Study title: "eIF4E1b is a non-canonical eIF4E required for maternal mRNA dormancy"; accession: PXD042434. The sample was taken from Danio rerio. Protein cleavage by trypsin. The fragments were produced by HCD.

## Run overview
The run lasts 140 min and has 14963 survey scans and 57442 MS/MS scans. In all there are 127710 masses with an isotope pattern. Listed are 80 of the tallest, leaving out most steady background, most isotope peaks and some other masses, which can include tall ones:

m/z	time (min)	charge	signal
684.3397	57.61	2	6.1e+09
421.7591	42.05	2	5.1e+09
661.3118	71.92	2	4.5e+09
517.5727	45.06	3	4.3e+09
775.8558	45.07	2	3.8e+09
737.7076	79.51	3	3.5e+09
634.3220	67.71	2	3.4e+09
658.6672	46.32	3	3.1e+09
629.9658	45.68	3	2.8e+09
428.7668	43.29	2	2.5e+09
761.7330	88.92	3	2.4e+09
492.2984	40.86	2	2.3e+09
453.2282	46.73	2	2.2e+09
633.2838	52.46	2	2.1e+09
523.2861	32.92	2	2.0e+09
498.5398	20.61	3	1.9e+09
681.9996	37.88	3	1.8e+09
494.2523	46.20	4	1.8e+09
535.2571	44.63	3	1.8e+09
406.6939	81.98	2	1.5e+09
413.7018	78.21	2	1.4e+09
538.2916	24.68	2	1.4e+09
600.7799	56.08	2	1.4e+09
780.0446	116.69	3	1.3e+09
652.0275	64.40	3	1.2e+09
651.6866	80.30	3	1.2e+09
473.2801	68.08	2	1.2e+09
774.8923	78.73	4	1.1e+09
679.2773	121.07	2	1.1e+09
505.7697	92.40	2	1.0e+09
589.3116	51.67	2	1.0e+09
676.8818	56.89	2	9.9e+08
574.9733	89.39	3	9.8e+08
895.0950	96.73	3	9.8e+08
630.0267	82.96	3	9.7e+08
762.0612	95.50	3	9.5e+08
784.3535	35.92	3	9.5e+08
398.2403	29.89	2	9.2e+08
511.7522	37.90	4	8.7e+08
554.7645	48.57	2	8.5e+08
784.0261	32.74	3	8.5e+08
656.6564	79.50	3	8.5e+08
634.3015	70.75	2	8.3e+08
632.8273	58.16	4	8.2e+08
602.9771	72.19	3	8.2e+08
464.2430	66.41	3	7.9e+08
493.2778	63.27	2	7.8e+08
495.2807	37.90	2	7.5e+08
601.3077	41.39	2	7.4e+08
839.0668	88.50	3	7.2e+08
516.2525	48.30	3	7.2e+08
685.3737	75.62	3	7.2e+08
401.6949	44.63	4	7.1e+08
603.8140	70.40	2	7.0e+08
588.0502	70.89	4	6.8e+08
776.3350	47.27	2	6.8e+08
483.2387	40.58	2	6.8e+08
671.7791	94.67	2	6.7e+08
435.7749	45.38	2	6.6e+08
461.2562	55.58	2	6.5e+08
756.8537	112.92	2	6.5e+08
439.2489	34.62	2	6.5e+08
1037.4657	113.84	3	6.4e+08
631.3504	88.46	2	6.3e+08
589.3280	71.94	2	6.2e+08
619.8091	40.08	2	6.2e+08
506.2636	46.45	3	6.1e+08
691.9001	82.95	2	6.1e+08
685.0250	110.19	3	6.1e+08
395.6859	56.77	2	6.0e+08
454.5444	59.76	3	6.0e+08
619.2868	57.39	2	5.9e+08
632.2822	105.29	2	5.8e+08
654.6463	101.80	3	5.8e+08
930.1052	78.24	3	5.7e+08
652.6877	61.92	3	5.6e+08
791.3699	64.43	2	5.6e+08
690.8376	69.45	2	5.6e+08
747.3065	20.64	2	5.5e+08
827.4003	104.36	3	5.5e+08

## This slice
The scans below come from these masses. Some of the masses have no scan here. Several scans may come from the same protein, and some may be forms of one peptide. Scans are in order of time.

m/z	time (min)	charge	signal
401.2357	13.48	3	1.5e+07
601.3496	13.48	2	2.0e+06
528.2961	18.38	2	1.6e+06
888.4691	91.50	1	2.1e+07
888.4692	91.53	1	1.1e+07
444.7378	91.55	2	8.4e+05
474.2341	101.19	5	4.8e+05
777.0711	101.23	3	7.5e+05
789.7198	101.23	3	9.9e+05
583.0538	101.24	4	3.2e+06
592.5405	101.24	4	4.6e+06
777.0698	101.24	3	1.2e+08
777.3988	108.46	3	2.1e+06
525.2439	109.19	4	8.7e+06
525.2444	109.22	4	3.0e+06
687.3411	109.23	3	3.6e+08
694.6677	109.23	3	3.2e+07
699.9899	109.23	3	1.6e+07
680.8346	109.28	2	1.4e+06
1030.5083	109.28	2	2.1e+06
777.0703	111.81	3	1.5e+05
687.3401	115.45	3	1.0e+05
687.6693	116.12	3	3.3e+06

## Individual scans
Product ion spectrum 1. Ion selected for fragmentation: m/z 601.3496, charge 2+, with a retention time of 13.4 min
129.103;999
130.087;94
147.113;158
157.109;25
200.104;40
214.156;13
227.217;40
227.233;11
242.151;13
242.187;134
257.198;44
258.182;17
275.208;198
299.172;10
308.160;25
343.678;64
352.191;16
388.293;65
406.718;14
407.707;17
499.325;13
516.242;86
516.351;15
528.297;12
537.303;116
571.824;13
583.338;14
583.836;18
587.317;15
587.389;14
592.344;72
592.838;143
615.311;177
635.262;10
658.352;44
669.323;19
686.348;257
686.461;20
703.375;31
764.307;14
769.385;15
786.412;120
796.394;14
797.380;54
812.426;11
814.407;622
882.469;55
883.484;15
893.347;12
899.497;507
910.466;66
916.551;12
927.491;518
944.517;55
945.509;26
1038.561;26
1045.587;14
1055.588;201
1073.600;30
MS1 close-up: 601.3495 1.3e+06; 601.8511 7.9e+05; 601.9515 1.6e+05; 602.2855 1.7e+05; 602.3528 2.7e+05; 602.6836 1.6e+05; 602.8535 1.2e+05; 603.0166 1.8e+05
First choice: RETEVAQLKK (99%)
Protein: Myosin-9 isoform X1 (myh9b, A0AC58J082)
Fragment ions: 129.103 y1-H2O, 814.407 b7, 927.491 b8, 899.497 a8, 686.348 b6, 1055.588 b9, 275.208 y2, 615.311 b5, 147.113 y1, 592.838 p-NH3 2+, 242.187 int(LK), 786.412 a7, 130.087 y1-NH3, 516.242 b4, 592.344 p-H2O 2+, 910.466 b8-NH3, 388.293 y3, 343.678 b6 2+, 797.380 b7-NH3, 658.352 a6, 257.198 y2-H2O, 200.104 int(AQ), 1038.561 b9-NH3, 308.160 b5 2+, 686.461 y6, 669.323 b6-NH3, 258.182 y2-NH3, 407.707 b7 2+, 516.351 y4, 587.317 a5, 796.394 b7-H2O, 1045.587 y9, 587.389 y5, 499.325 y4-NH3, 214.156 int(QL-CO), 242.151 int(QL), 528.297 b9 2+, 916.551 y8, 299.172 int(VAQ)

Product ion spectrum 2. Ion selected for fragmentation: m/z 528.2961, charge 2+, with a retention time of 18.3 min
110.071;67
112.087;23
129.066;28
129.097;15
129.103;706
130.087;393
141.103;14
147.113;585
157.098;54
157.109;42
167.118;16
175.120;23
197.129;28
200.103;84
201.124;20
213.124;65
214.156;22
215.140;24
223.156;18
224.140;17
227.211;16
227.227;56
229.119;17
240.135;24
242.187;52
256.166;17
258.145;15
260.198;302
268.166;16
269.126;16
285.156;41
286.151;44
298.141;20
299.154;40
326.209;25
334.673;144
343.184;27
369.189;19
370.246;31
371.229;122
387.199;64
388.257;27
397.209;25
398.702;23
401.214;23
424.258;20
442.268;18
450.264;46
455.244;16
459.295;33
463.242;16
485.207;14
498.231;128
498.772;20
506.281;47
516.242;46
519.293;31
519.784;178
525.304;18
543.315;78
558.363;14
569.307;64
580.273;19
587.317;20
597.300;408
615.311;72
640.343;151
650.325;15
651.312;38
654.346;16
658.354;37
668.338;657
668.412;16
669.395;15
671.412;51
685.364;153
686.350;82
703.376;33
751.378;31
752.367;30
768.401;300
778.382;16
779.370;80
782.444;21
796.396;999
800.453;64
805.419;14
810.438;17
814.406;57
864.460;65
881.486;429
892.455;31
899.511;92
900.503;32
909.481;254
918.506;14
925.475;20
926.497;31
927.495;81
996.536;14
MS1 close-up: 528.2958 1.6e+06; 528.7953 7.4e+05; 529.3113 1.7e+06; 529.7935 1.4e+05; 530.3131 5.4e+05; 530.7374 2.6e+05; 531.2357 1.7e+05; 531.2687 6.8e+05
First choice: no confident match

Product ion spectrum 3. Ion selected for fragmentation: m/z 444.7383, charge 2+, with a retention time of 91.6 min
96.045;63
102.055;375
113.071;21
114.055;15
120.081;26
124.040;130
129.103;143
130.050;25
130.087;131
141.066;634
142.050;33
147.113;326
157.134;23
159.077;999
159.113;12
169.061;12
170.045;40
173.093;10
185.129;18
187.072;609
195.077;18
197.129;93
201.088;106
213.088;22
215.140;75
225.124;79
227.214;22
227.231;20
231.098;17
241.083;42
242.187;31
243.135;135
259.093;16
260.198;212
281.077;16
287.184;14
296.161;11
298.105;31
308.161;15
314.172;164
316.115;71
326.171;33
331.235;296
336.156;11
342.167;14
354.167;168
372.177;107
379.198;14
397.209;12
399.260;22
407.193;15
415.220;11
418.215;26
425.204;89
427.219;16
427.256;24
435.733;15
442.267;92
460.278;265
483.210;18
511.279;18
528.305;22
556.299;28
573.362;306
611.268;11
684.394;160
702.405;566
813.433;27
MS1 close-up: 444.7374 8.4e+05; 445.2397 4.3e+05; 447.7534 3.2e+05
First choice: GEELEALK (99%)
Protein: Myosin-9 isoform X1 (myh9b, A0AC58J082)
Fragment ions: 159.077 a2, 187.072 b2, 702.405 y6, 102.055 imm. E, 147.113 y1, 573.362 y5, 331.235 y3, 460.278 y4, 260.198 y2, 354.167 int(EEL-H2O), 314.172 int(LEA), 684.394 y6-H2O, 129.103 y1-H2O, 243.135 int(EL), 130.087 y1-NH3, 372.177 int(EEL), 201.088 int(EA), 442.267 y4-H2O, 225.124 int(EL-H2O), 215.140 int(EL-CO), 316.115 b3, 241.083 int(EE-H2O), 242.187 y2-H2O, 298.105 b3-H2O, 813.433 y7-H2O, 427.256 int(LEAL), 157.134 int(AL-CO), 185.129 int(AL), 231.098 int(EE-CO), 259.093 int(EE), 435.733 p-H2O 2+, 287.184 y5 2+, 169.061 b2-H2O, 611.268 b6-H2O, 296.161 int(LEA-H2O), 173.093 int(EA-CO)

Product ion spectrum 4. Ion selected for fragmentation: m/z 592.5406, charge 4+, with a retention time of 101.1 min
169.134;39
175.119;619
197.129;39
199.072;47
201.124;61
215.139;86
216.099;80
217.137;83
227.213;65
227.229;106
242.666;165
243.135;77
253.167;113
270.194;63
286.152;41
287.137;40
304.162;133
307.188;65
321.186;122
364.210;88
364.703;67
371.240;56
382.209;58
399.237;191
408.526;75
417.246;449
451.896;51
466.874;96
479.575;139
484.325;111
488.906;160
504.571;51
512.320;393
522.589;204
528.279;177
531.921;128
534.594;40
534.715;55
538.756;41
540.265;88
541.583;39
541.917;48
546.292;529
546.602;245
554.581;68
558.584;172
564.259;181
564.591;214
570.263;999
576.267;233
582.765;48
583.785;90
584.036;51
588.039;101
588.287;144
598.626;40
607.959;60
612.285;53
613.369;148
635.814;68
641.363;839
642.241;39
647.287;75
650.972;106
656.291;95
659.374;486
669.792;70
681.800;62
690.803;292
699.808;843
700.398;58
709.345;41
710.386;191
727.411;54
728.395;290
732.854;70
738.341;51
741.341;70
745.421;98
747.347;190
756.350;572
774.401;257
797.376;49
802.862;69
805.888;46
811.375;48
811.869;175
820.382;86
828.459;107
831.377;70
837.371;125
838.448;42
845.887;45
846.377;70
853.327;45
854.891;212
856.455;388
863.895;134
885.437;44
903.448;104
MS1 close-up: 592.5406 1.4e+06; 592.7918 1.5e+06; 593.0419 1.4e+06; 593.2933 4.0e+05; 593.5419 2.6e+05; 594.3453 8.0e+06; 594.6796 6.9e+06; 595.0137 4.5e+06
First choice: IRELESQLSELQEDLELER, carrying a calcium ion in place of two protons (+37.947 Da) at an undetermined site (90%)
Protein: Myosin-9 isoform X1 (myh9b, A0AC58J082)
Fragment ions: 699.808 y11 2+, 641.363 b5, 175.119 y1, 756.350 y12 2+, 546.292 y4, 659.374 y5, 417.246 y3, 512.320 b4, 856.455 b7, 690.803 y11-H2O 2+, 728.395 b6, 774.401 y6, 854.891 b14 2+, 399.237 b3, 710.386 b6-H2O, 747.347 y12-H2O 2+, 528.279 y4-H2O, 811.869 y13-NH3 2+, 613.369 a5, 588.287 p-NH3 4+, 863.895 y14 2+, 304.162 y2, 321.186 b5 2+, 253.167 b2-NH3, 484.325 a4, 828.459 a7, 903.448 y7, 588.039 p-H2O 4+, 656.291 y10 2+, 215.139 int(EL-CO), 820.382 y13 2+, 216.099 int(SQ), 243.135 int(EL), 647.287 y10-H2O 2+, 846.377 b14-NH3 2+, 732.854 b12 2+, 364.703 b6 2+, 270.194 b2, 201.124 int(LS), 700.398 a6, 382.209 b3-NH3, 371.240 a3, 612.285 b10 2+, 797.376 b13 2+, 811.375 y13-H2O 2+, 845.887 b14-H2O 2+, 885.437 y7-H2O, 838.448 b7-H2O, 286.152 y2-H2O, 287.137 y2-NH3

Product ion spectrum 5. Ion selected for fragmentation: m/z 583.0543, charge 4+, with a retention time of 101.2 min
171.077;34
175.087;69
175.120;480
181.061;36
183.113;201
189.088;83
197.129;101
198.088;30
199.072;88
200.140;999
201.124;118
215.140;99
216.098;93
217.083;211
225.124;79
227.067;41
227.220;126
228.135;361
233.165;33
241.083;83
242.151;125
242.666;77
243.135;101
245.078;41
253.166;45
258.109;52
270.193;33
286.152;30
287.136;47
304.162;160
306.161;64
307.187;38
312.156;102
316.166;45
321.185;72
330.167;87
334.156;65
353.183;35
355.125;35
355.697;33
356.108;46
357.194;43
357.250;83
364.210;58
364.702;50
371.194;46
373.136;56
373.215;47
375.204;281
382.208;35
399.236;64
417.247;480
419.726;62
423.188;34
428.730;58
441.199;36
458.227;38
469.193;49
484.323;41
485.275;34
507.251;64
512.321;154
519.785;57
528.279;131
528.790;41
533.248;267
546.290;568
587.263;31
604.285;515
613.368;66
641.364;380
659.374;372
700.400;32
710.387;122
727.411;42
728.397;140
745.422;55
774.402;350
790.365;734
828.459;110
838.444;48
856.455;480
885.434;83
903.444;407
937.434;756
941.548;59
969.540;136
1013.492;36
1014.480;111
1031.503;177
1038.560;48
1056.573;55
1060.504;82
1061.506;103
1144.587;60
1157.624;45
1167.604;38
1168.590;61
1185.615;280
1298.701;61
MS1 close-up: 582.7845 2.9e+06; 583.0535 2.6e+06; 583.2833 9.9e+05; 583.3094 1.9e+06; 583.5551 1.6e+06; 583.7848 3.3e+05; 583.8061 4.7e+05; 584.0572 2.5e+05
Against scan 4, the neutral mass is about 37.95 Da lighter. Shared peaks include scan 4's b7, y1, y2, y3, y4, y5, y6 and y7.
First choice: IRELESQLSELQEDLELER (99%)
Protein: Myosin-9 isoform X1 (myh9b, A0AC58J082)
Fragment ions: 546.290 y4, 856.455 b7, 175.120 y1, 417.247 y3, 903.444 y7, 641.364 b5, 659.374 y5, 774.402 y6, 1185.615 b10, 217.083 int(ES), 183.113 int(LS-H2O), 1031.503 y8, 304.162 y2, 512.321 b4, 728.397 b6, 969.540 b8, 528.279 y4-H2O, 242.151 int(QL), 710.387 b6-H2O, 201.124 int(LS), 1014.480 y8-NH3, 828.459 a7, 312.156 int(LES-H2O), 243.135 int(EL), 215.140 int(EL-CO), 216.098 int(SQ), 199.072 int(ES-H2O), 330.167 int(LES), 189.088 int(ES-CO), 885.434 y7-H2O, 225.124 int(EL-H2O), 321.185 b5 2+, 613.368 a5, 507.251 y8-H2O 2+, 399.236 b3, 419.726 b7-H2O 2+, 1168.590 b10-NH3, 1298.701 b11, 1144.587 y9, 941.548 a8, 428.730 b7 2+, 519.785 b9-H2O 2+, 373.136 int(QED), 1056.573 b9, 258.109 int(QE), 364.702 b6 2+, 838.444 b7-H2O, 1038.560 b9-H2O, 287.136 y2-NH3, 371.194 int(ELQ), 1157.624 a10, 253.166 b2-NH3, 528.790 b9 2+, 484.323 a4, 245.078 int(ED), 227.067 int(ED-H2O), 458.227 int(LESQ), 1167.604 b10-H2O, 1013.492 y8-H2O, 382.208 b3-NH3, 355.125 int(QED-H2O), 353.183 int(ELQ-H2O), 485.275 b8 2+, 355.697 b6-H2O 2+, 270.193 b2, 700.400 a6, 286.152 y2-H2O, 198.088 int(SQ-H2O)

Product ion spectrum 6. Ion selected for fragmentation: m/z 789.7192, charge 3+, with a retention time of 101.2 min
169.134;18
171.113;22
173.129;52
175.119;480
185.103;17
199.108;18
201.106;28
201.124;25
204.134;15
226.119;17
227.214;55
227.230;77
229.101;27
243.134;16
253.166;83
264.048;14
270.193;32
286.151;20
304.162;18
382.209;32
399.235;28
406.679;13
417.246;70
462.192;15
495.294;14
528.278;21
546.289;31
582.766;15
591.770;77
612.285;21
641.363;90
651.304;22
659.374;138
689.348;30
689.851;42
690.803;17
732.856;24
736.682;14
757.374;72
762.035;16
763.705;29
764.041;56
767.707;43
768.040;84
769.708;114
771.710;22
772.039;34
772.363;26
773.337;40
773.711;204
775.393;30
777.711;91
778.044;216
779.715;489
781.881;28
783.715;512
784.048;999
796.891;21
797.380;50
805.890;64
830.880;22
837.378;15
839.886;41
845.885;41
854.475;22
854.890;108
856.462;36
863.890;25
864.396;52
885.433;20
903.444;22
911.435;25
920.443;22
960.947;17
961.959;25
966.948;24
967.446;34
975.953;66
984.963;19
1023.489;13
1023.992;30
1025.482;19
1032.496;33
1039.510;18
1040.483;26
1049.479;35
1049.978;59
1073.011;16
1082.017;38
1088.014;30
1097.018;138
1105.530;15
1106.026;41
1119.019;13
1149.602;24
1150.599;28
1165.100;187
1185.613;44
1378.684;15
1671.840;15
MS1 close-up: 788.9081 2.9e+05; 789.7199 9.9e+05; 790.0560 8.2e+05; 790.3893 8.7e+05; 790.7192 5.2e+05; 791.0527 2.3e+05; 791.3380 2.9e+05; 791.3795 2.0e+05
The same neutral mass as scan 4, in a different charge state and at about the same time. The peaks in common include scan 4's b14 2+, y1, y2, y3, y4, y5, y7 and y14 2+.
First choice: IRELESQLSELQEDLELER plus a calcium ion in place of two protons (+37.947 Da), site not determined (90%)
Protein: Myosin-9 isoform X1 (myh9b, A0AC58J082)
Fragment ions: 784.048 p-NH3 3+, 783.715 p-H2O 3+, 175.119 y1, 659.374 y5, 1097.018 b18 2+, 854.890 b14 2+, 641.363 b5, 253.166 b2-NH3, 757.374 y6-NH3, 417.246 y3, 975.953 b16 2+, 1049.978 y17 2+ isotope, 173.129 int(LS-CO), 864.396 y14 2+ isotope, 797.380 b13 2+, 845.885 b14-H2O 2+, 856.462 b7, 1049.479 y17 2+, 967.446 b16-NH3 2+, 1032.496 b17 2+, 382.209 b3-NH3, 270.193 b2, 546.289 y4, 1023.992 b17-NH3 2+, 1088.014 b18-H2O 2+, 399.235 b3, 1040.483 y17-H2O 2+, 863.890 y14 2+, 911.435 b15 2+, 201.124 int(LS), 966.948 b16-H2O 2+, 732.856 b12 2+, 903.444 y7, 612.285 b10 2+, 528.278 y4-H2O, 286.151 y2-H2O, 885.433 y7-H2O, 984.963 y16 2+, 304.162 y2, 690.803 y11-H2O 2+, 243.134 int(EL), 495.294 b4-NH3, 1023.489 b17-H2O 2+, 1119.019 y18-NH3 2+

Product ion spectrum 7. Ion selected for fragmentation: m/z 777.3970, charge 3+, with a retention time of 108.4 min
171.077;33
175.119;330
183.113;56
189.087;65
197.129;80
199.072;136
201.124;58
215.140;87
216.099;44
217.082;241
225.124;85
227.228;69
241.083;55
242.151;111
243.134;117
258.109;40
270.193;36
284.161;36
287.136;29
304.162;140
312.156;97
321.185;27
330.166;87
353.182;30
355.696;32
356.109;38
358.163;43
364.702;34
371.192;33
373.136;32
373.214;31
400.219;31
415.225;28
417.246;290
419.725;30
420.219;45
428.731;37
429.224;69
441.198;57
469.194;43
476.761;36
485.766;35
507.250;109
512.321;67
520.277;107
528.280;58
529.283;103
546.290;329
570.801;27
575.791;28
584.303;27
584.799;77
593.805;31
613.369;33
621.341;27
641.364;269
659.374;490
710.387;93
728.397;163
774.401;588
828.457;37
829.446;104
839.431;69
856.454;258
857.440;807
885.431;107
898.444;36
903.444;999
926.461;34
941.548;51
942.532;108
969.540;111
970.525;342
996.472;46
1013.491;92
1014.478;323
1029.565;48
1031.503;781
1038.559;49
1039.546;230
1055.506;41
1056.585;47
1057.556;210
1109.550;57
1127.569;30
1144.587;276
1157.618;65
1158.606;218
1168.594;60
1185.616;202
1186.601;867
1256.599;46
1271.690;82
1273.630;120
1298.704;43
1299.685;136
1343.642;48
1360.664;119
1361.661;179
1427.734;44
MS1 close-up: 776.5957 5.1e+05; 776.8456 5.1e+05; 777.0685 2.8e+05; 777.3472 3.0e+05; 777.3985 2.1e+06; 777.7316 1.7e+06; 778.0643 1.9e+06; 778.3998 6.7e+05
Against scan 5, the neutral mass is about 0.98 Da heavier. The peaks in common include that scan's y2, y3, y4, y5, y6, y7, y8 and y9. Moved by the same mass, divided by the ion's charge: that scan's b7 to 857.440, b7 2+ to 429.224, b8 to 970.525, b8 2+ to 485.766, b9 to 1057.556.
First choice: IRELESQ[Deamidated]LSELQEDLELER (98%)
Protein: Myosin-9 isoform X1 (myh9b, A0AC58J082)
Fragment ions: 903.444 y7, 1186.601 b10, 857.440 b7, 1031.503 y8, 774.401 y6, 659.374 y5, 970.525 b8, 175.119 y1, 546.290 y4, 1014.478 y8-NH3, 417.246 y3, 1144.587 y9, 641.364 b5, 217.082 int(ES), 1039.546 b9-H2O, 1158.606 a10, 1057.556 b9, 1361.661 y11 isotope, 728.397 b6, 304.162 y2, 1299.685 b11, 199.072 int(ES-H2O), 1273.630 y10, 1360.664 y11, 243.134 int(EL), 242.151 int(LQ), 507.250 y8-H2O 2+, 942.532 a8, 520.277 b9-H2O 2+, 885.431 y7-H2O, 829.446 a7, 529.283 b9 2+, 312.156 int(LES-H2O), 710.387 b6-H2O, 1013.491 y8-H2O, 215.140 int(EL-CO), 330.166 int(LES), 225.124 int(EL-H2O), 1271.690 a11, 584.799 b10-H2O 2+, 429.224 b7 2+, 839.431 b7-H2O, 512.321 b4, 189.087 int(ES-CO), 1168.594 b10-H2O, 528.280 y4-H2O, 201.124 int(LS), 183.113 int(LS-H2O), 1029.565 a9, 1343.642 y11-NH3, 1256.599 y10-NH3, 420.219 b7-H2O 2+, 1427.734 b12, 358.163 int(EDL), 258.109 int(QE), 476.761 b8-H2O 2+, 270.193 b2, 485.766 b8 2+, 364.702 b6 2+, 371.192 int(ELQ), 613.369 a5, 355.696 b6-H2O 2+, 373.136 int(QED), 400.219 y3-NH3, 593.805 b10 2+, 1127.569 y9-NH3, 353.182 int(ELQ-H2O), 287.136 y2-NH3, 321.185 b5 2+

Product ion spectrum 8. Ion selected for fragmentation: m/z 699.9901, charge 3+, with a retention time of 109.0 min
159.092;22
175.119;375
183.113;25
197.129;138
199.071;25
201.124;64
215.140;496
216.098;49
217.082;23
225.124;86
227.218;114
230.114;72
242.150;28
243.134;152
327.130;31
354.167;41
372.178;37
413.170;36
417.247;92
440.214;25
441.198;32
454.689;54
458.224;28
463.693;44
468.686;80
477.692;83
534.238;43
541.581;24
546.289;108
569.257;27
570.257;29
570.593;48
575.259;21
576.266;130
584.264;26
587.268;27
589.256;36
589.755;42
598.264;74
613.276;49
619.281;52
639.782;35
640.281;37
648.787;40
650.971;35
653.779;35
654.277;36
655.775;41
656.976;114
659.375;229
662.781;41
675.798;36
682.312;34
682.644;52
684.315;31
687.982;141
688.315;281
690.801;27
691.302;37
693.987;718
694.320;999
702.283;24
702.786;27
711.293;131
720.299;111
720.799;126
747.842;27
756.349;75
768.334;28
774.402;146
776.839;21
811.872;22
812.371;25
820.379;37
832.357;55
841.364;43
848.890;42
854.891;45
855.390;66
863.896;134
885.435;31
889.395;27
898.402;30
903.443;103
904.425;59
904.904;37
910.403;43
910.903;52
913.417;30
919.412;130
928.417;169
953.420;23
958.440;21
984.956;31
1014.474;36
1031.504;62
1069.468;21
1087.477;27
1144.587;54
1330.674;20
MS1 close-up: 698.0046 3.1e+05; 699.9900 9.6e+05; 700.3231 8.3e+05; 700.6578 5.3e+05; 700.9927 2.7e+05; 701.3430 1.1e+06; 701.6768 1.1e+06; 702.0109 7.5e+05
Relative to scan 4, this peptide measures about 269.18 Da lighter. Shared peaks include scan 4's y3, y4, y5, y6, y7, y12 2+, y13 2+ and y14 2+. Shifted by that mass: scan 4's b4 to 243.134 (b2 here), b5 to 372.178 (b3 here), b7 to 587.268 (b5 here).
First choice: ELESQLSELQEDLELER with a calcium ion in place of two protons (+37.947 Da); the site is not settled (90%)
Protein: Myosin-9 isoform X1 (myh9b, A0AC58J082)
Fragment ions: 694.320 p-NH3 3+, 693.987 p-H2O 3+, 215.140 a2, 175.119 y1, 659.375 y5, 928.417 y15 2+, 243.134 b2, 774.402 y6, 863.896 y14 2+, 919.412 y15-H2O 2+, 576.266 y14 3+, 656.976 y16 3+, 546.289 y4, 903.443 y7, 417.247 y3, 225.124 b2-H2O, 756.349 y12 2+, 855.390 y14-NH3 2+, 201.124 int(LS), 1031.504 y8, 1144.587 y9, 619.281 y15 3+, 216.098 int(SQ), 854.891 y14-H2O 2+, 354.167 b3-H2O, 691.302 y11-H2O 2+ isotope, 372.178 b3, 820.379 y13 2+, 1014.474 y8-NH3, 441.198 b4-H2O, 984.956 y16 2+, 885.435 y7-H2O, 458.224 int(LESQ), 242.150 int(QL), 747.842 y12-NH3 2+, 587.268 b5, 569.257 b5-H2O, 690.801 y11-H2O 2+, 199.071 int(ES-H2O), 183.113 int(LS-H2O), 812.371 y13-NH3 2+ isotope, 217.082 int(ES), 811.872 y13-NH3 2+

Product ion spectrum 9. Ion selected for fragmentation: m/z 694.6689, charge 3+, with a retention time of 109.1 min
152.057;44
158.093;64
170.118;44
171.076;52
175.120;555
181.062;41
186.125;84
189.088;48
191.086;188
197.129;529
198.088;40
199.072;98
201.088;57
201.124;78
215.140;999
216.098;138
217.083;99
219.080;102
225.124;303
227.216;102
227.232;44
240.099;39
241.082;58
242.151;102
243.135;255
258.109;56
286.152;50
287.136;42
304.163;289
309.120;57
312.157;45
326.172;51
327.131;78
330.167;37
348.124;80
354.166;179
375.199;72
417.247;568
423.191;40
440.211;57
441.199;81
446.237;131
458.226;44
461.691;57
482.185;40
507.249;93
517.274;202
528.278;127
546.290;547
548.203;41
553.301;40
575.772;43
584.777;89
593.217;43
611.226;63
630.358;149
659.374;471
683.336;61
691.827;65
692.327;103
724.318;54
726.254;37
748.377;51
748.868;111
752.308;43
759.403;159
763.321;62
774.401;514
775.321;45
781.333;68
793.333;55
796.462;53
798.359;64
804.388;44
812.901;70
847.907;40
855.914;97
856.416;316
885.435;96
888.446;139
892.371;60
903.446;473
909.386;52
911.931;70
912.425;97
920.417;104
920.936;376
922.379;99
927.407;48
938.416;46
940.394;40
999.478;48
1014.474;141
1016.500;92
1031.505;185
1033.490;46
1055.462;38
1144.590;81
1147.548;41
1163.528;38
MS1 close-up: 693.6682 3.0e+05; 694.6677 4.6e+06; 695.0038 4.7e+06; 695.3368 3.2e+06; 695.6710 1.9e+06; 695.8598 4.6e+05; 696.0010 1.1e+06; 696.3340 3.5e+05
Against scan 8, the neutral mass is about 15.96 Da lighter. Shared peaks include scan 8's y1, y3, y4, y5, y6, y7, y8 and y9. Shifted by that mass, divided by the ion's charge: that scan's y14 2+ to 855.914.
First choice: ELESQLSELQEDLELER plus a sodium ion in place of a proton (+21.982 Da), site not determined (90%)
Protein: Myosin-9 isoform X1 (myh9b, A0AC58J082)
Fragment ions: 215.140 a2, 417.247 y3, 175.120 y1, 546.290 y4, 774.401 y6, 903.446 y7, 659.374 y5, 225.124 b2-H2O, 304.163 y2, 243.135 b2, 1031.505 y8, 354.166 b3-H2O, 1014.474 y8-NH3, 216.098 int(SQ), 528.278 y4-H2O, 692.327 y11 2+ isotope, 242.151 int(QL), 217.083 int(ES), 199.072 int(ES-H2O), 912.425 y15-NH3 2+ isotope, 855.914 y14 2+, 885.435 y7-H2O, 507.249 y8-H2O 2+, 1144.590 y9, 441.199 b4-H2O, 201.124 int(LS), 911.931 y15-NH3 2+, 691.827 y11 2+, 158.093 y1-NH3, 258.109 int(QE), 286.152 y2-H2O, 189.088 int(ES-CO), 938.416 b8, 1033.490 b9-H2O, 312.157 int(LES-H2O), 458.226 int(LESQ), 287.136 y2-NH3, 198.088 int(SQ-H2O), 240.099 int(QE-H2O), 330.167 int(LES)

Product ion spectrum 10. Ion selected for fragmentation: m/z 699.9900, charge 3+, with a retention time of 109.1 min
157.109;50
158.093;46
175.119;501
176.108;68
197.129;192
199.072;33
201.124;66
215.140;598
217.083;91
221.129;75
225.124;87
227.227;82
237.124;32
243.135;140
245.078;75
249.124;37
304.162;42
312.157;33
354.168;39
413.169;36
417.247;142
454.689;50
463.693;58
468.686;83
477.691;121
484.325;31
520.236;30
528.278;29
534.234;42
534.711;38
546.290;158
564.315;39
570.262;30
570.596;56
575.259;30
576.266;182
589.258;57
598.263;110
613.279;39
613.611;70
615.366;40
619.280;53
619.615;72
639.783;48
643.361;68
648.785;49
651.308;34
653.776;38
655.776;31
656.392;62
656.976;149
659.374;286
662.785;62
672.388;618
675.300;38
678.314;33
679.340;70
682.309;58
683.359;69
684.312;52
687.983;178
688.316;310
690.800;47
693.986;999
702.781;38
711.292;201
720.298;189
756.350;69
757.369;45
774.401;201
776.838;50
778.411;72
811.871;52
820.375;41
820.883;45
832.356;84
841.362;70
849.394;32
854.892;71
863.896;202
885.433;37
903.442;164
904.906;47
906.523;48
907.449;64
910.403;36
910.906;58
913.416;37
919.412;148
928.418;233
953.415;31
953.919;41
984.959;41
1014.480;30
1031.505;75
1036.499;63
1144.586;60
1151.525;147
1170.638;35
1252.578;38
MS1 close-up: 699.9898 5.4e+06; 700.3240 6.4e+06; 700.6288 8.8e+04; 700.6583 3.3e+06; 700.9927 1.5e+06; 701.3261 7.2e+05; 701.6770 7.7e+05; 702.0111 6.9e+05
The same precursor as scan 8 and at about the same time. Shared peaks include that scan's y12 2+, y13 2+, y14 2+, y14 3+, y15 2+, y15 3+, y16 2+ and y16 3+.
First choice: ELESQLSELQEDLELER with a calcium ion in place of two protons (+37.947 Da); the site is not settled (90%)
Protein: Myosin-9 isoform X1 (myh9b, A0AC58J082)
Fragment ions: 693.986 p-H2O 3+, 215.140 a2, 175.119 y1, 659.374 y5, 928.418 y15 2+, 863.896 y14 2+, 774.401 y6, 576.266 y14 3+, 903.442 y7, 546.290 y4, 656.976 y16 3+, 919.412 y15-H2O 2+, 417.247 y3, 243.135 b2, 217.083 int(ES), 225.124 b2-H2O, 245.078 int(ED), 1031.505 y8, 619.615 y15 3+ isotope, 854.892 y14-H2O 2+, 756.350 y12 2+, 201.124 int(LS), 1144.586 y9, 619.280 y15 3+, 811.871 y13-NH3 2+, 157.109 y1-H2O, 690.800 y11-H2O 2+, 158.093 y1-NH3, 820.883 y13 2+ isotope, 757.369 y6-NH3, 304.162 y2, 984.959 y16 2+, 820.375 y13 2+, 354.168 b3-H2O, 885.433 y7-H2O, 199.072 int(ES-H2O), 1014.480 y8-NH3, 528.278 y4-H2O

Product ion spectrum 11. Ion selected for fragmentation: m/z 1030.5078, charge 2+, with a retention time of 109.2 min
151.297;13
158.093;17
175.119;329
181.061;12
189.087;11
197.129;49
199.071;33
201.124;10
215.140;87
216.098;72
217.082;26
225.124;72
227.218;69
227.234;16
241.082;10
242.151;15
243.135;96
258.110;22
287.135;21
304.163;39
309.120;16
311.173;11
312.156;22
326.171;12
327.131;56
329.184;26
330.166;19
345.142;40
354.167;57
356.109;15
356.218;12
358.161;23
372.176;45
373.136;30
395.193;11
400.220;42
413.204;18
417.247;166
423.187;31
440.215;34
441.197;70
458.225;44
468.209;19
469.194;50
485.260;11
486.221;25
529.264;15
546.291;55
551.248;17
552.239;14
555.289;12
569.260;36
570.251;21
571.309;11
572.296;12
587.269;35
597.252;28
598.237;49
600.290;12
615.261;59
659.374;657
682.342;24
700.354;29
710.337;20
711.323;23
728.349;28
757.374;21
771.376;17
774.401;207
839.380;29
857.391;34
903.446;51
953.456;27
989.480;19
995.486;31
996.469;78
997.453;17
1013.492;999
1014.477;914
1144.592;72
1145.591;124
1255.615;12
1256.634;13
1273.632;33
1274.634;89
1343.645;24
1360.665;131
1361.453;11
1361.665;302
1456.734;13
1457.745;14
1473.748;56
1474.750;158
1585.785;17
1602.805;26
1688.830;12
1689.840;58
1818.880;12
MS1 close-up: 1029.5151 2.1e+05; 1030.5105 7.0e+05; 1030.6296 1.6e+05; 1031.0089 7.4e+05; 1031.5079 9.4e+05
Relative to scan 9, this peptide measures about 21.98 Da lighter. The peaks in common include that scan's y1, y2, y3, y4, y5, y6, y7 and y9.
First choice: ELESQLSELQEDLELER (99%)
Protein: Myosin-9 isoform X1 (myh9b, A0AC58J082)
Fragment ions: 1013.492 y8-H2O, 1014.477 y8-NH3, 659.374 y5, 175.119 y1, 774.401 y6, 417.247 y3, 1360.665 y11, 243.135 b2, 215.140 a2, 216.098 int(SQ), 225.124 b2-H2O, 1144.592 y9, 441.197 b4-H2O, 354.167 b3-H2O, 1473.748 y12, 327.131 int(ESQ-H2O), 546.291 y4, 903.446 y7, 372.176 b3, 458.225 int(LESQ), 400.220 y3-NH3, 345.142 int(ESQ), 304.163 y2, 569.260 b5-H2O, 587.269 b5, 1273.632 y10, 199.071 int(ES-H2O), 373.136 int(QED), 700.354 b6, 329.184 int(SQL), 217.082 int(ES), 486.221 int(LQED), 682.342 b6-H2O, 1343.645 y11-NH3, 358.161 int(EDL), 258.110 int(QE), 312.156 int(LES-H2O), 287.135 y2-NH3, 757.374 y6-NH3, 330.166 int(LES), 158.093 y1-NH3, 529.264 y4-NH3, 242.151 int(QL), 1457.745 y12-NH3 isotope, 1456.734 y12-NH3, 356.218 int(LEL), 1688.830 y14, 1255.615 y10-H2O, 189.087 int(ES-CO), 485.260 int(LELE), 311.173 int(SQL-H2O), 201.124 int(LS)

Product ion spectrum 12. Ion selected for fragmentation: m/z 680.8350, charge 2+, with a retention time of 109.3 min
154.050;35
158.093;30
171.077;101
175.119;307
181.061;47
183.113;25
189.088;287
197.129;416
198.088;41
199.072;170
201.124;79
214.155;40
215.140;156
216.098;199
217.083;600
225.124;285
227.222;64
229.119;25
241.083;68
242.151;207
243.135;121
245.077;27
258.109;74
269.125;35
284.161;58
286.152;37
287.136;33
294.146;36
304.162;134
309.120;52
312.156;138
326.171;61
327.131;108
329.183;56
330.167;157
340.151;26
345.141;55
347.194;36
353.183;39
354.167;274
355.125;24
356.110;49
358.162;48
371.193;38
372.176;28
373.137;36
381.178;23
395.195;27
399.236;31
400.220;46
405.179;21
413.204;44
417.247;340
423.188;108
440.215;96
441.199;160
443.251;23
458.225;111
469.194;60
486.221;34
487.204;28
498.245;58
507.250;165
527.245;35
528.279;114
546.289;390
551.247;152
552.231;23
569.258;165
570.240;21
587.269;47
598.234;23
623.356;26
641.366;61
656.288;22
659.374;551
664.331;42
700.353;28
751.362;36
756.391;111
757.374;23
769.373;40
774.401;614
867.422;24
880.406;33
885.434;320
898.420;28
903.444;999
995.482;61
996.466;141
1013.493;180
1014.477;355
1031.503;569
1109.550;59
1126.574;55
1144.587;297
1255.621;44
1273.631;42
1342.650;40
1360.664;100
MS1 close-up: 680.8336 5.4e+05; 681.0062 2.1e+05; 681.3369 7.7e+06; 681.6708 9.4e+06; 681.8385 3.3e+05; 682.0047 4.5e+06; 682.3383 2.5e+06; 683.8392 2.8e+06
Against scan 11, the neutral mass is about 699.35 Da lighter. The two peak together, so the shorter may have broken off the longer in the ion source. The peaks in common include scan 11's y2, y3, y4, y5, y6, y7, y9 and y10.
First choice: SELQEDLELER (99%)
Protein: Myosin-9 isoform X1 (myh9b, A0AC58J082)
Fragment ions: 903.444 y7, 774.401 y6, 217.083 b2, 1031.503 y8, 659.374 y5, 546.289 y4, 1014.477 y8-NH3, 417.247 y3, 885.434 y7-H2O, 175.119 y1, 1144.587 y9, 189.088 a2, 225.124 int(EL-H2O), 354.167 int(ELE-H2O), 242.151 int(LQ), 1013.493 y8-H2O, 199.072 b2-H2O, 569.258 b5-H2O, 507.250 y8-H2O 2+, 441.199 b4-NH3, 330.167 b3, 215.140 int(EL-CO), 312.156 b3-H2O, 304.162 y2, 243.135 int(EL), 528.279 y4-H2O, 756.391 y6-H2O, 458.225 b4, 1360.664 p, 440.215 b4-H2O, 201.124 int(DL-CO), 258.109 int(QE), 641.366 y5-H2O, 1126.574 y9-H2O, 358.162 int(EDL), 587.269 b5, 400.220 y3-NH3, 1255.621 y10-H2O, 1273.631 y10, 214.155 int(LQ-CO), 353.183 int(ELQ-H2O), 371.193 int(ELQ), 286.152 y2-H2O, 373.137 int(QED), 486.221 int(LQED), 287.136 y2-NH3, 399.236 y3-H2O, 158.093 y1-NH3, 487.204 int(EDLE), 372.176 int(ELE), 245.077 int(ED), 340.151 int(EDL-H2O), 229.119 int(DL), 355.125 int(QED-H2O), 757.374 y6-NH3, 570.240 b5-NH3

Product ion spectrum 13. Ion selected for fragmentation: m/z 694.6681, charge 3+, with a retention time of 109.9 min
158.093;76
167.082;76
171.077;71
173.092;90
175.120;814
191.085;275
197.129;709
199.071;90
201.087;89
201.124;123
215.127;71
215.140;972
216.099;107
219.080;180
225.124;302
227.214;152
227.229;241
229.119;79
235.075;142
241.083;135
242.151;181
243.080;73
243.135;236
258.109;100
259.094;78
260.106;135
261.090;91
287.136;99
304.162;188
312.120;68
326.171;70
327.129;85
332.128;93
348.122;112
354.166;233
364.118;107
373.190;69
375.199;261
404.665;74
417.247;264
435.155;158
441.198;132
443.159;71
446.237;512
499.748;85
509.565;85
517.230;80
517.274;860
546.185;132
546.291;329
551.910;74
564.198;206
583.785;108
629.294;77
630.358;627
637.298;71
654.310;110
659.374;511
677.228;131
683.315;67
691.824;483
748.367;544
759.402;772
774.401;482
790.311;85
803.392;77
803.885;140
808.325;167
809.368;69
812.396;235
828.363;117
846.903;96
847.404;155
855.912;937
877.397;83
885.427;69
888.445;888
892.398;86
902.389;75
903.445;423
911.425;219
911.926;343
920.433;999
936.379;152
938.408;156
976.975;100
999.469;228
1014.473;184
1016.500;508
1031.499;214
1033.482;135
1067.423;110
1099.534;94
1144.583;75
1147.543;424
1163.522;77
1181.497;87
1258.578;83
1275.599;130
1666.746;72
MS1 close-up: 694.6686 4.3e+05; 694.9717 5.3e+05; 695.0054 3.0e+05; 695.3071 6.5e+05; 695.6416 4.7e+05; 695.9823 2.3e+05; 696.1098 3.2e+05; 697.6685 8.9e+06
The same precursor as scan 9. The peaks in common include scan 9's y4, y5, y6, y7, y8, y9, y11 2+ and y14 2+.
First choice: ELESQLSELQEDLELER with a sodium ion in place of a proton (+21.982 Da) (unlocalised) (90%)
Protein: Myosin-9 isoform X1 (myh9b, A0AC58J082)
Fragment ions: 920.433 y15 2+, 215.140 a2, 855.912 y14 2+, 175.120 y1, 748.367 y12 2+, 659.374 y5, 691.824 y11 2+, 774.401 y6, 903.445 y7, 911.926 y15-NH3 2+, 546.291 y4, 225.124 b2-H2O, 417.247 y3, 243.135 b2, 812.396 y13 2+, 354.166 b3-H2O, 911.425 y15-H2O 2+, 1031.499 y8, 304.162 y2, 1014.473 y8-NH3, 242.151 int(QL), 938.408 b8, 847.404 y14-NH3 2+, 803.885 y13-NH3 2+, 1033.482 b9-H2O, 441.198 b4-H2O, 201.124 int(LS), 216.099 int(SQ), 258.109 int(QE), 976.975 y16 2+, 287.136 y2-NH3, 846.903 y14-H2O 2+, 229.119 int(DL), 803.392 y13-H2O 2+, 158.093 y1-NH3, 1144.583 y9, 885.427 y7-H2O

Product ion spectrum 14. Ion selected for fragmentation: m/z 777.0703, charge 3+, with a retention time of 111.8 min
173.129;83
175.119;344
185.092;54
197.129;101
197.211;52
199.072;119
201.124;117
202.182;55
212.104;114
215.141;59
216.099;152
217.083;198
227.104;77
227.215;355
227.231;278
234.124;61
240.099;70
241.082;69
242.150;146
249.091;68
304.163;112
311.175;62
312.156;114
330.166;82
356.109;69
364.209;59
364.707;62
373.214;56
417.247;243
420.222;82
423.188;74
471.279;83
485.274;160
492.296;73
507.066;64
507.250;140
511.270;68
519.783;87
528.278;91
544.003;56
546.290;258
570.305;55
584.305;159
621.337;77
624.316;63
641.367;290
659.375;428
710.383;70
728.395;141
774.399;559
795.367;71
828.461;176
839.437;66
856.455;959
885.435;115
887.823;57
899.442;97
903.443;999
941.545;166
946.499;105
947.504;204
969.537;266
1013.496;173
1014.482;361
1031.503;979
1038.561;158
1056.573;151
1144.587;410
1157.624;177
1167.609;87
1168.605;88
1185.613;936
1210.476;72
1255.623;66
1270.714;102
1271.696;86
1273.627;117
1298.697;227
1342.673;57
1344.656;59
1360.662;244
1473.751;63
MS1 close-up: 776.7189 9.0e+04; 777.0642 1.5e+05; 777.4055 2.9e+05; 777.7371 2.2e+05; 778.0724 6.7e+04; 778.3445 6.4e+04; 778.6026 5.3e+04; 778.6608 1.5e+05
Same neutral mass as scan 5, at another charge, but 11 min later. Shared peaks include that scan's y2, y3, y4, y5, y6, y7, y8 and y9.
First choice: IRELESQLSELQEDLELER (99%)
Protein: Myosin-9 isoform X1 (myh9b, A0AC58J082)
Fragment ions: 903.443 y7, 1031.503 y8, 856.455 b7, 1185.613 b10, 774.399 y6, 659.375 y5, 1144.587 y9, 1014.482 y8-NH3, 175.119 y1, 641.367 b5, 969.537 b8, 546.290 y4, 1360.662 y11, 417.247 y3, 1298.697 b11, 217.083 int(ES), 1157.624 a10, 828.461 a7, 1013.496 y8-H2O, 941.545 a8, 485.274 b8 2+, 584.305 b10-H2O 2+, 1038.561 b9-H2O, 216.099 int(SQ), 1056.573 b9, 242.150 int(QL), 728.395 b6, 507.250 y8-H2O 2+, 199.072 int(ES-H2O), 201.124 int(LS), 1273.627 y10, 885.435 y7-H2O, 312.156 int(LES-H2O), 304.163 y2, 528.278 y4-H2O, 1168.605 b10-H2O isotope, 519.783 b9-H2O 2+, 1167.609 b10-H2O, 173.129 int(LS-CO), 330.166 int(LES), 420.222 b7-NH3 2+, 710.383 b6-H2O, 1255.623 y10-H2O, 1473.751 y12

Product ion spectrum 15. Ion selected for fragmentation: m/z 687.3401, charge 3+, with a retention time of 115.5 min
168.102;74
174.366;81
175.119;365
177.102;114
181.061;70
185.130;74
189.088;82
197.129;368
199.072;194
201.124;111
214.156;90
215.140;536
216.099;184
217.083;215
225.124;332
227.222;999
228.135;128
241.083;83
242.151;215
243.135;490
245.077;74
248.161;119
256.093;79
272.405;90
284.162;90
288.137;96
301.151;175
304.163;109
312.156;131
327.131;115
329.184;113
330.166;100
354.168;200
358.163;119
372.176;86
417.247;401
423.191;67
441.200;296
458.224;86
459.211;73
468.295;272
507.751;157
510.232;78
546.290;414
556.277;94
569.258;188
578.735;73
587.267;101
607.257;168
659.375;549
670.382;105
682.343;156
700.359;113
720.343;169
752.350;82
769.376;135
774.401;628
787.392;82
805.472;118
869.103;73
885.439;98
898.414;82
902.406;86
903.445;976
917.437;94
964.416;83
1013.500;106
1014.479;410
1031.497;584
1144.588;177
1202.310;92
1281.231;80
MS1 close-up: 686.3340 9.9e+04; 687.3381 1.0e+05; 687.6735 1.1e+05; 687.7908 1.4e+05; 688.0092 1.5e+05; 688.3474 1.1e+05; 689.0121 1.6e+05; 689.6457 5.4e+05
The same neutral mass as scan 11, in a different charge state, but 6 min later. Recurring here: that scan's y1, y2, y3, y4, y5, y6, y7 and y9.
First choice: ELESQLSELQEDLELER (99%)
Protein: Myosin-9 isoform X1 (myh9b, A0AC58J082)
Fragment ions: 903.445 y7, 774.401 y6, 1031.497 y8, 659.375 y5, 215.140 a2, 243.135 b2, 546.290 y4, 1014.479 y8-NH3, 417.247 y3, 175.119 y1, 225.124 b2-H2O, 441.200 b4-H2O, 217.083 int(ES), 242.151 int(QL), 354.168 b3-H2O, 199.072 int(ES-H2O), 569.258 b5-H2O, 216.099 int(SQ), 1144.588 y9, 682.343 b6-H2O, 769.376 b7-H2O, 312.156 int(LES-H2O), 358.163 int(EDL), 700.359 b6, 329.184 int(SQL), 201.124 int(LS), 304.163 y2, 1013.500 y8-H2O, 587.267 b5, 330.166 int(LES), 885.439 y7-H2O, 214.156 int(QL-CO), 372.176 b3, 458.224 int(LESQ), 787.392 b7, 898.414 b8-H2O, 189.088 int(ES-CO), 245.077 int(ED), 459.211 b4

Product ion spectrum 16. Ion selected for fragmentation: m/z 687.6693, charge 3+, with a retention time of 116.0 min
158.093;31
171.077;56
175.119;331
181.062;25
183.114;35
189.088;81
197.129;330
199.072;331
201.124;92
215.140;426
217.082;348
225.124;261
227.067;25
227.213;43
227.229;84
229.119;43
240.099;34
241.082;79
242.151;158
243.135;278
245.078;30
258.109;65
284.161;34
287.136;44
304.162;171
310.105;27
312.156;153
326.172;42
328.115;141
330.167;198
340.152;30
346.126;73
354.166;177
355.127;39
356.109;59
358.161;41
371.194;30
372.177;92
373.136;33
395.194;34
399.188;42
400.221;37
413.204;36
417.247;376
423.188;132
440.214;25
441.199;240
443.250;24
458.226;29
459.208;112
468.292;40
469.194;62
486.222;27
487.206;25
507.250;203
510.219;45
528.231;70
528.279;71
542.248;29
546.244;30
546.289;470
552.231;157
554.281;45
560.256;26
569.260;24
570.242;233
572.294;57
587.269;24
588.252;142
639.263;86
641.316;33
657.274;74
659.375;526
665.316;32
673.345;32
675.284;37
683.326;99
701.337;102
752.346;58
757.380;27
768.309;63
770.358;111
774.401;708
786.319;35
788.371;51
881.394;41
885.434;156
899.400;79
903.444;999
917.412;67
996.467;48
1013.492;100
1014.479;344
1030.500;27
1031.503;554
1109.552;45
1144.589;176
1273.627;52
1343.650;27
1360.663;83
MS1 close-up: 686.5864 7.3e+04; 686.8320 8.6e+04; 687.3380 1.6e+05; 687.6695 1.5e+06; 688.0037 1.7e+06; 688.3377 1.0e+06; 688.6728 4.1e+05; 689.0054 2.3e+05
Relative to scan 11, this peptide measures about 0.99 Da heavier. Shared peaks include scan 11's y3, y4, y5, y6, y7, y9, y10 and y11. Moved by the same mass: that scan's b5 to 588.252, b6 to 701.337.
First choice: ELESQ[Deamidated]LSELQEDLELER (98%)
Protein: Myosin-9 isoform X1 (myh9b, A0AC58J082)
Fragment ions: 903.444 y7, 774.401 y6, 1031.503 y8, 659.375 y5, 546.289 y4, 215.140 a2, 417.247 y3, 217.082 int(ES), 1014.479 y8-NH3, 175.119 y1, 199.072 int(ES-H2O), 243.135 b2, 225.124 b2-H2O, 441.199 b4-H2O, 570.242 b5-H2O, 507.250 y8-H2O 2+, 330.167 int(LES), 354.166 b3-H2O, 1144.589 y9, 304.162 y2, 242.151 int(LQ), 885.434 y7-H2O, 312.156 int(LES-H2O), 588.252 b5, 328.115 int(ESQ[Deamidated]-H2O), 459.208 b4, 770.358 b7-H2O, 701.337 b6, 1013.492 y8-H2O, 683.326 b6-H2O, 201.124 int(LS), 372.177 b3, 1360.663 y11, 189.088 int(ES-CO), 899.400 b8-H2O, 346.126 int(ESQ[Deamidated]), 528.279 y4-H2O, 917.412 b8, 258.109 int(QE), 1273.627 y10, 788.371 b7, 287.136 y2-NH3, 229.119 int(DL), 358.161 int(EDL), 355.127 int(QED-H2O), 400.221 y3-NH3, 183.114 int(LS-H2O), 240.099 int(QE-H2O), 373.136 int(QED), 673.345 a6, 158.093 y1-NH3, 340.152 int(EDL-H2O), 245.078 int(ED), 371.194 int(ELQ), 458.226 int(SELQ), 1030.500 b9, 486.222 int(LQED), 757.380 y6-NH3, 560.256 a5, 487.206 int(EDLE), 227.067 int(ED-H2O), 443.250 int(LSEL)

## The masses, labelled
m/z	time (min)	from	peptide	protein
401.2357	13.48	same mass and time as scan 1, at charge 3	RETEVAQLKK	myh9b
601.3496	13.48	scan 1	RETEVAQLKK	myh9b
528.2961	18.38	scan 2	unknown	-
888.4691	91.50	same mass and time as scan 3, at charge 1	GEELEALK	myh9b
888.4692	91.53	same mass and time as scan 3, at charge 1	GEELEALK	myh9b
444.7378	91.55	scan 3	GEELEALK	myh9b
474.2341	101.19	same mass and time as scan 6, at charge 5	IRELESQLSELQEDLELER and a calcium ion in place of two protons (+37.947 Da), position not fixed by the fragments	myh9b
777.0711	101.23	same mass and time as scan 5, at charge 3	IRELESQLSELQEDLELER	myh9b
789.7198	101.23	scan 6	IRELESQLSELQEDLELER with a calcium ion in place of two protons (+37.947 Da) (unlocalised)	myh9b
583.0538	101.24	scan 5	IRELESQLSELQEDLELER	myh9b
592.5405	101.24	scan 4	IRELESQLSELQEDLELER and a calcium ion in place of two protons (+37.947 Da), position not fixed by the fragments	myh9b
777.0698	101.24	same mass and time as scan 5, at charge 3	IRELESQLSELQEDLELER	myh9b
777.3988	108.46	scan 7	IRELESQ[Deamidated]LSELQEDLELER	myh9b
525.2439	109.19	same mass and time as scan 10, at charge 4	ELESQLSELQEDLELER, carrying a calcium ion in place of two protons (+37.947 Da) at an undetermined site	myh9b
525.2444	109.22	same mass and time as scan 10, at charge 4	ELESQLSELQEDLELER, carrying a calcium ion in place of two protons (+37.947 Da) at an undetermined site	myh9b
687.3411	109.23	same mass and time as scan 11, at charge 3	ELESQLSELQEDLELER	myh9b
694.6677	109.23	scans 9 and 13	ELESQLSELQEDLELER plus a sodium ion in place of a proton (+21.982 Da), site not determined	myh9b
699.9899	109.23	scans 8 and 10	ELESQLSELQEDLELER with a calcium ion in place of two protons (+37.947 Da) (unlocalised)	myh9b
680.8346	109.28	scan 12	SELQEDLELER	myh9b
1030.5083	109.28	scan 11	ELESQLSELQEDLELER	myh9b
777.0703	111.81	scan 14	IRELESQLSELQEDLELER	myh9b
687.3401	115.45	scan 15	ELESQLSELQEDLELER	myh9b
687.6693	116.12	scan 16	ELESQ[Deamidated]LSELQEDLELER	myh9b

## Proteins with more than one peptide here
- Scans 1, 3, 4, 5, 6, 7, 8, 9, 10, 11, 12, 13, 14, 15 and 16: 5 peptides of Myosin-9 isoform X1 (myh9b, A0AC58J082). These scans cover residues 1109-1127, 1141-1148 and 1168-1177 of its 1960 residues.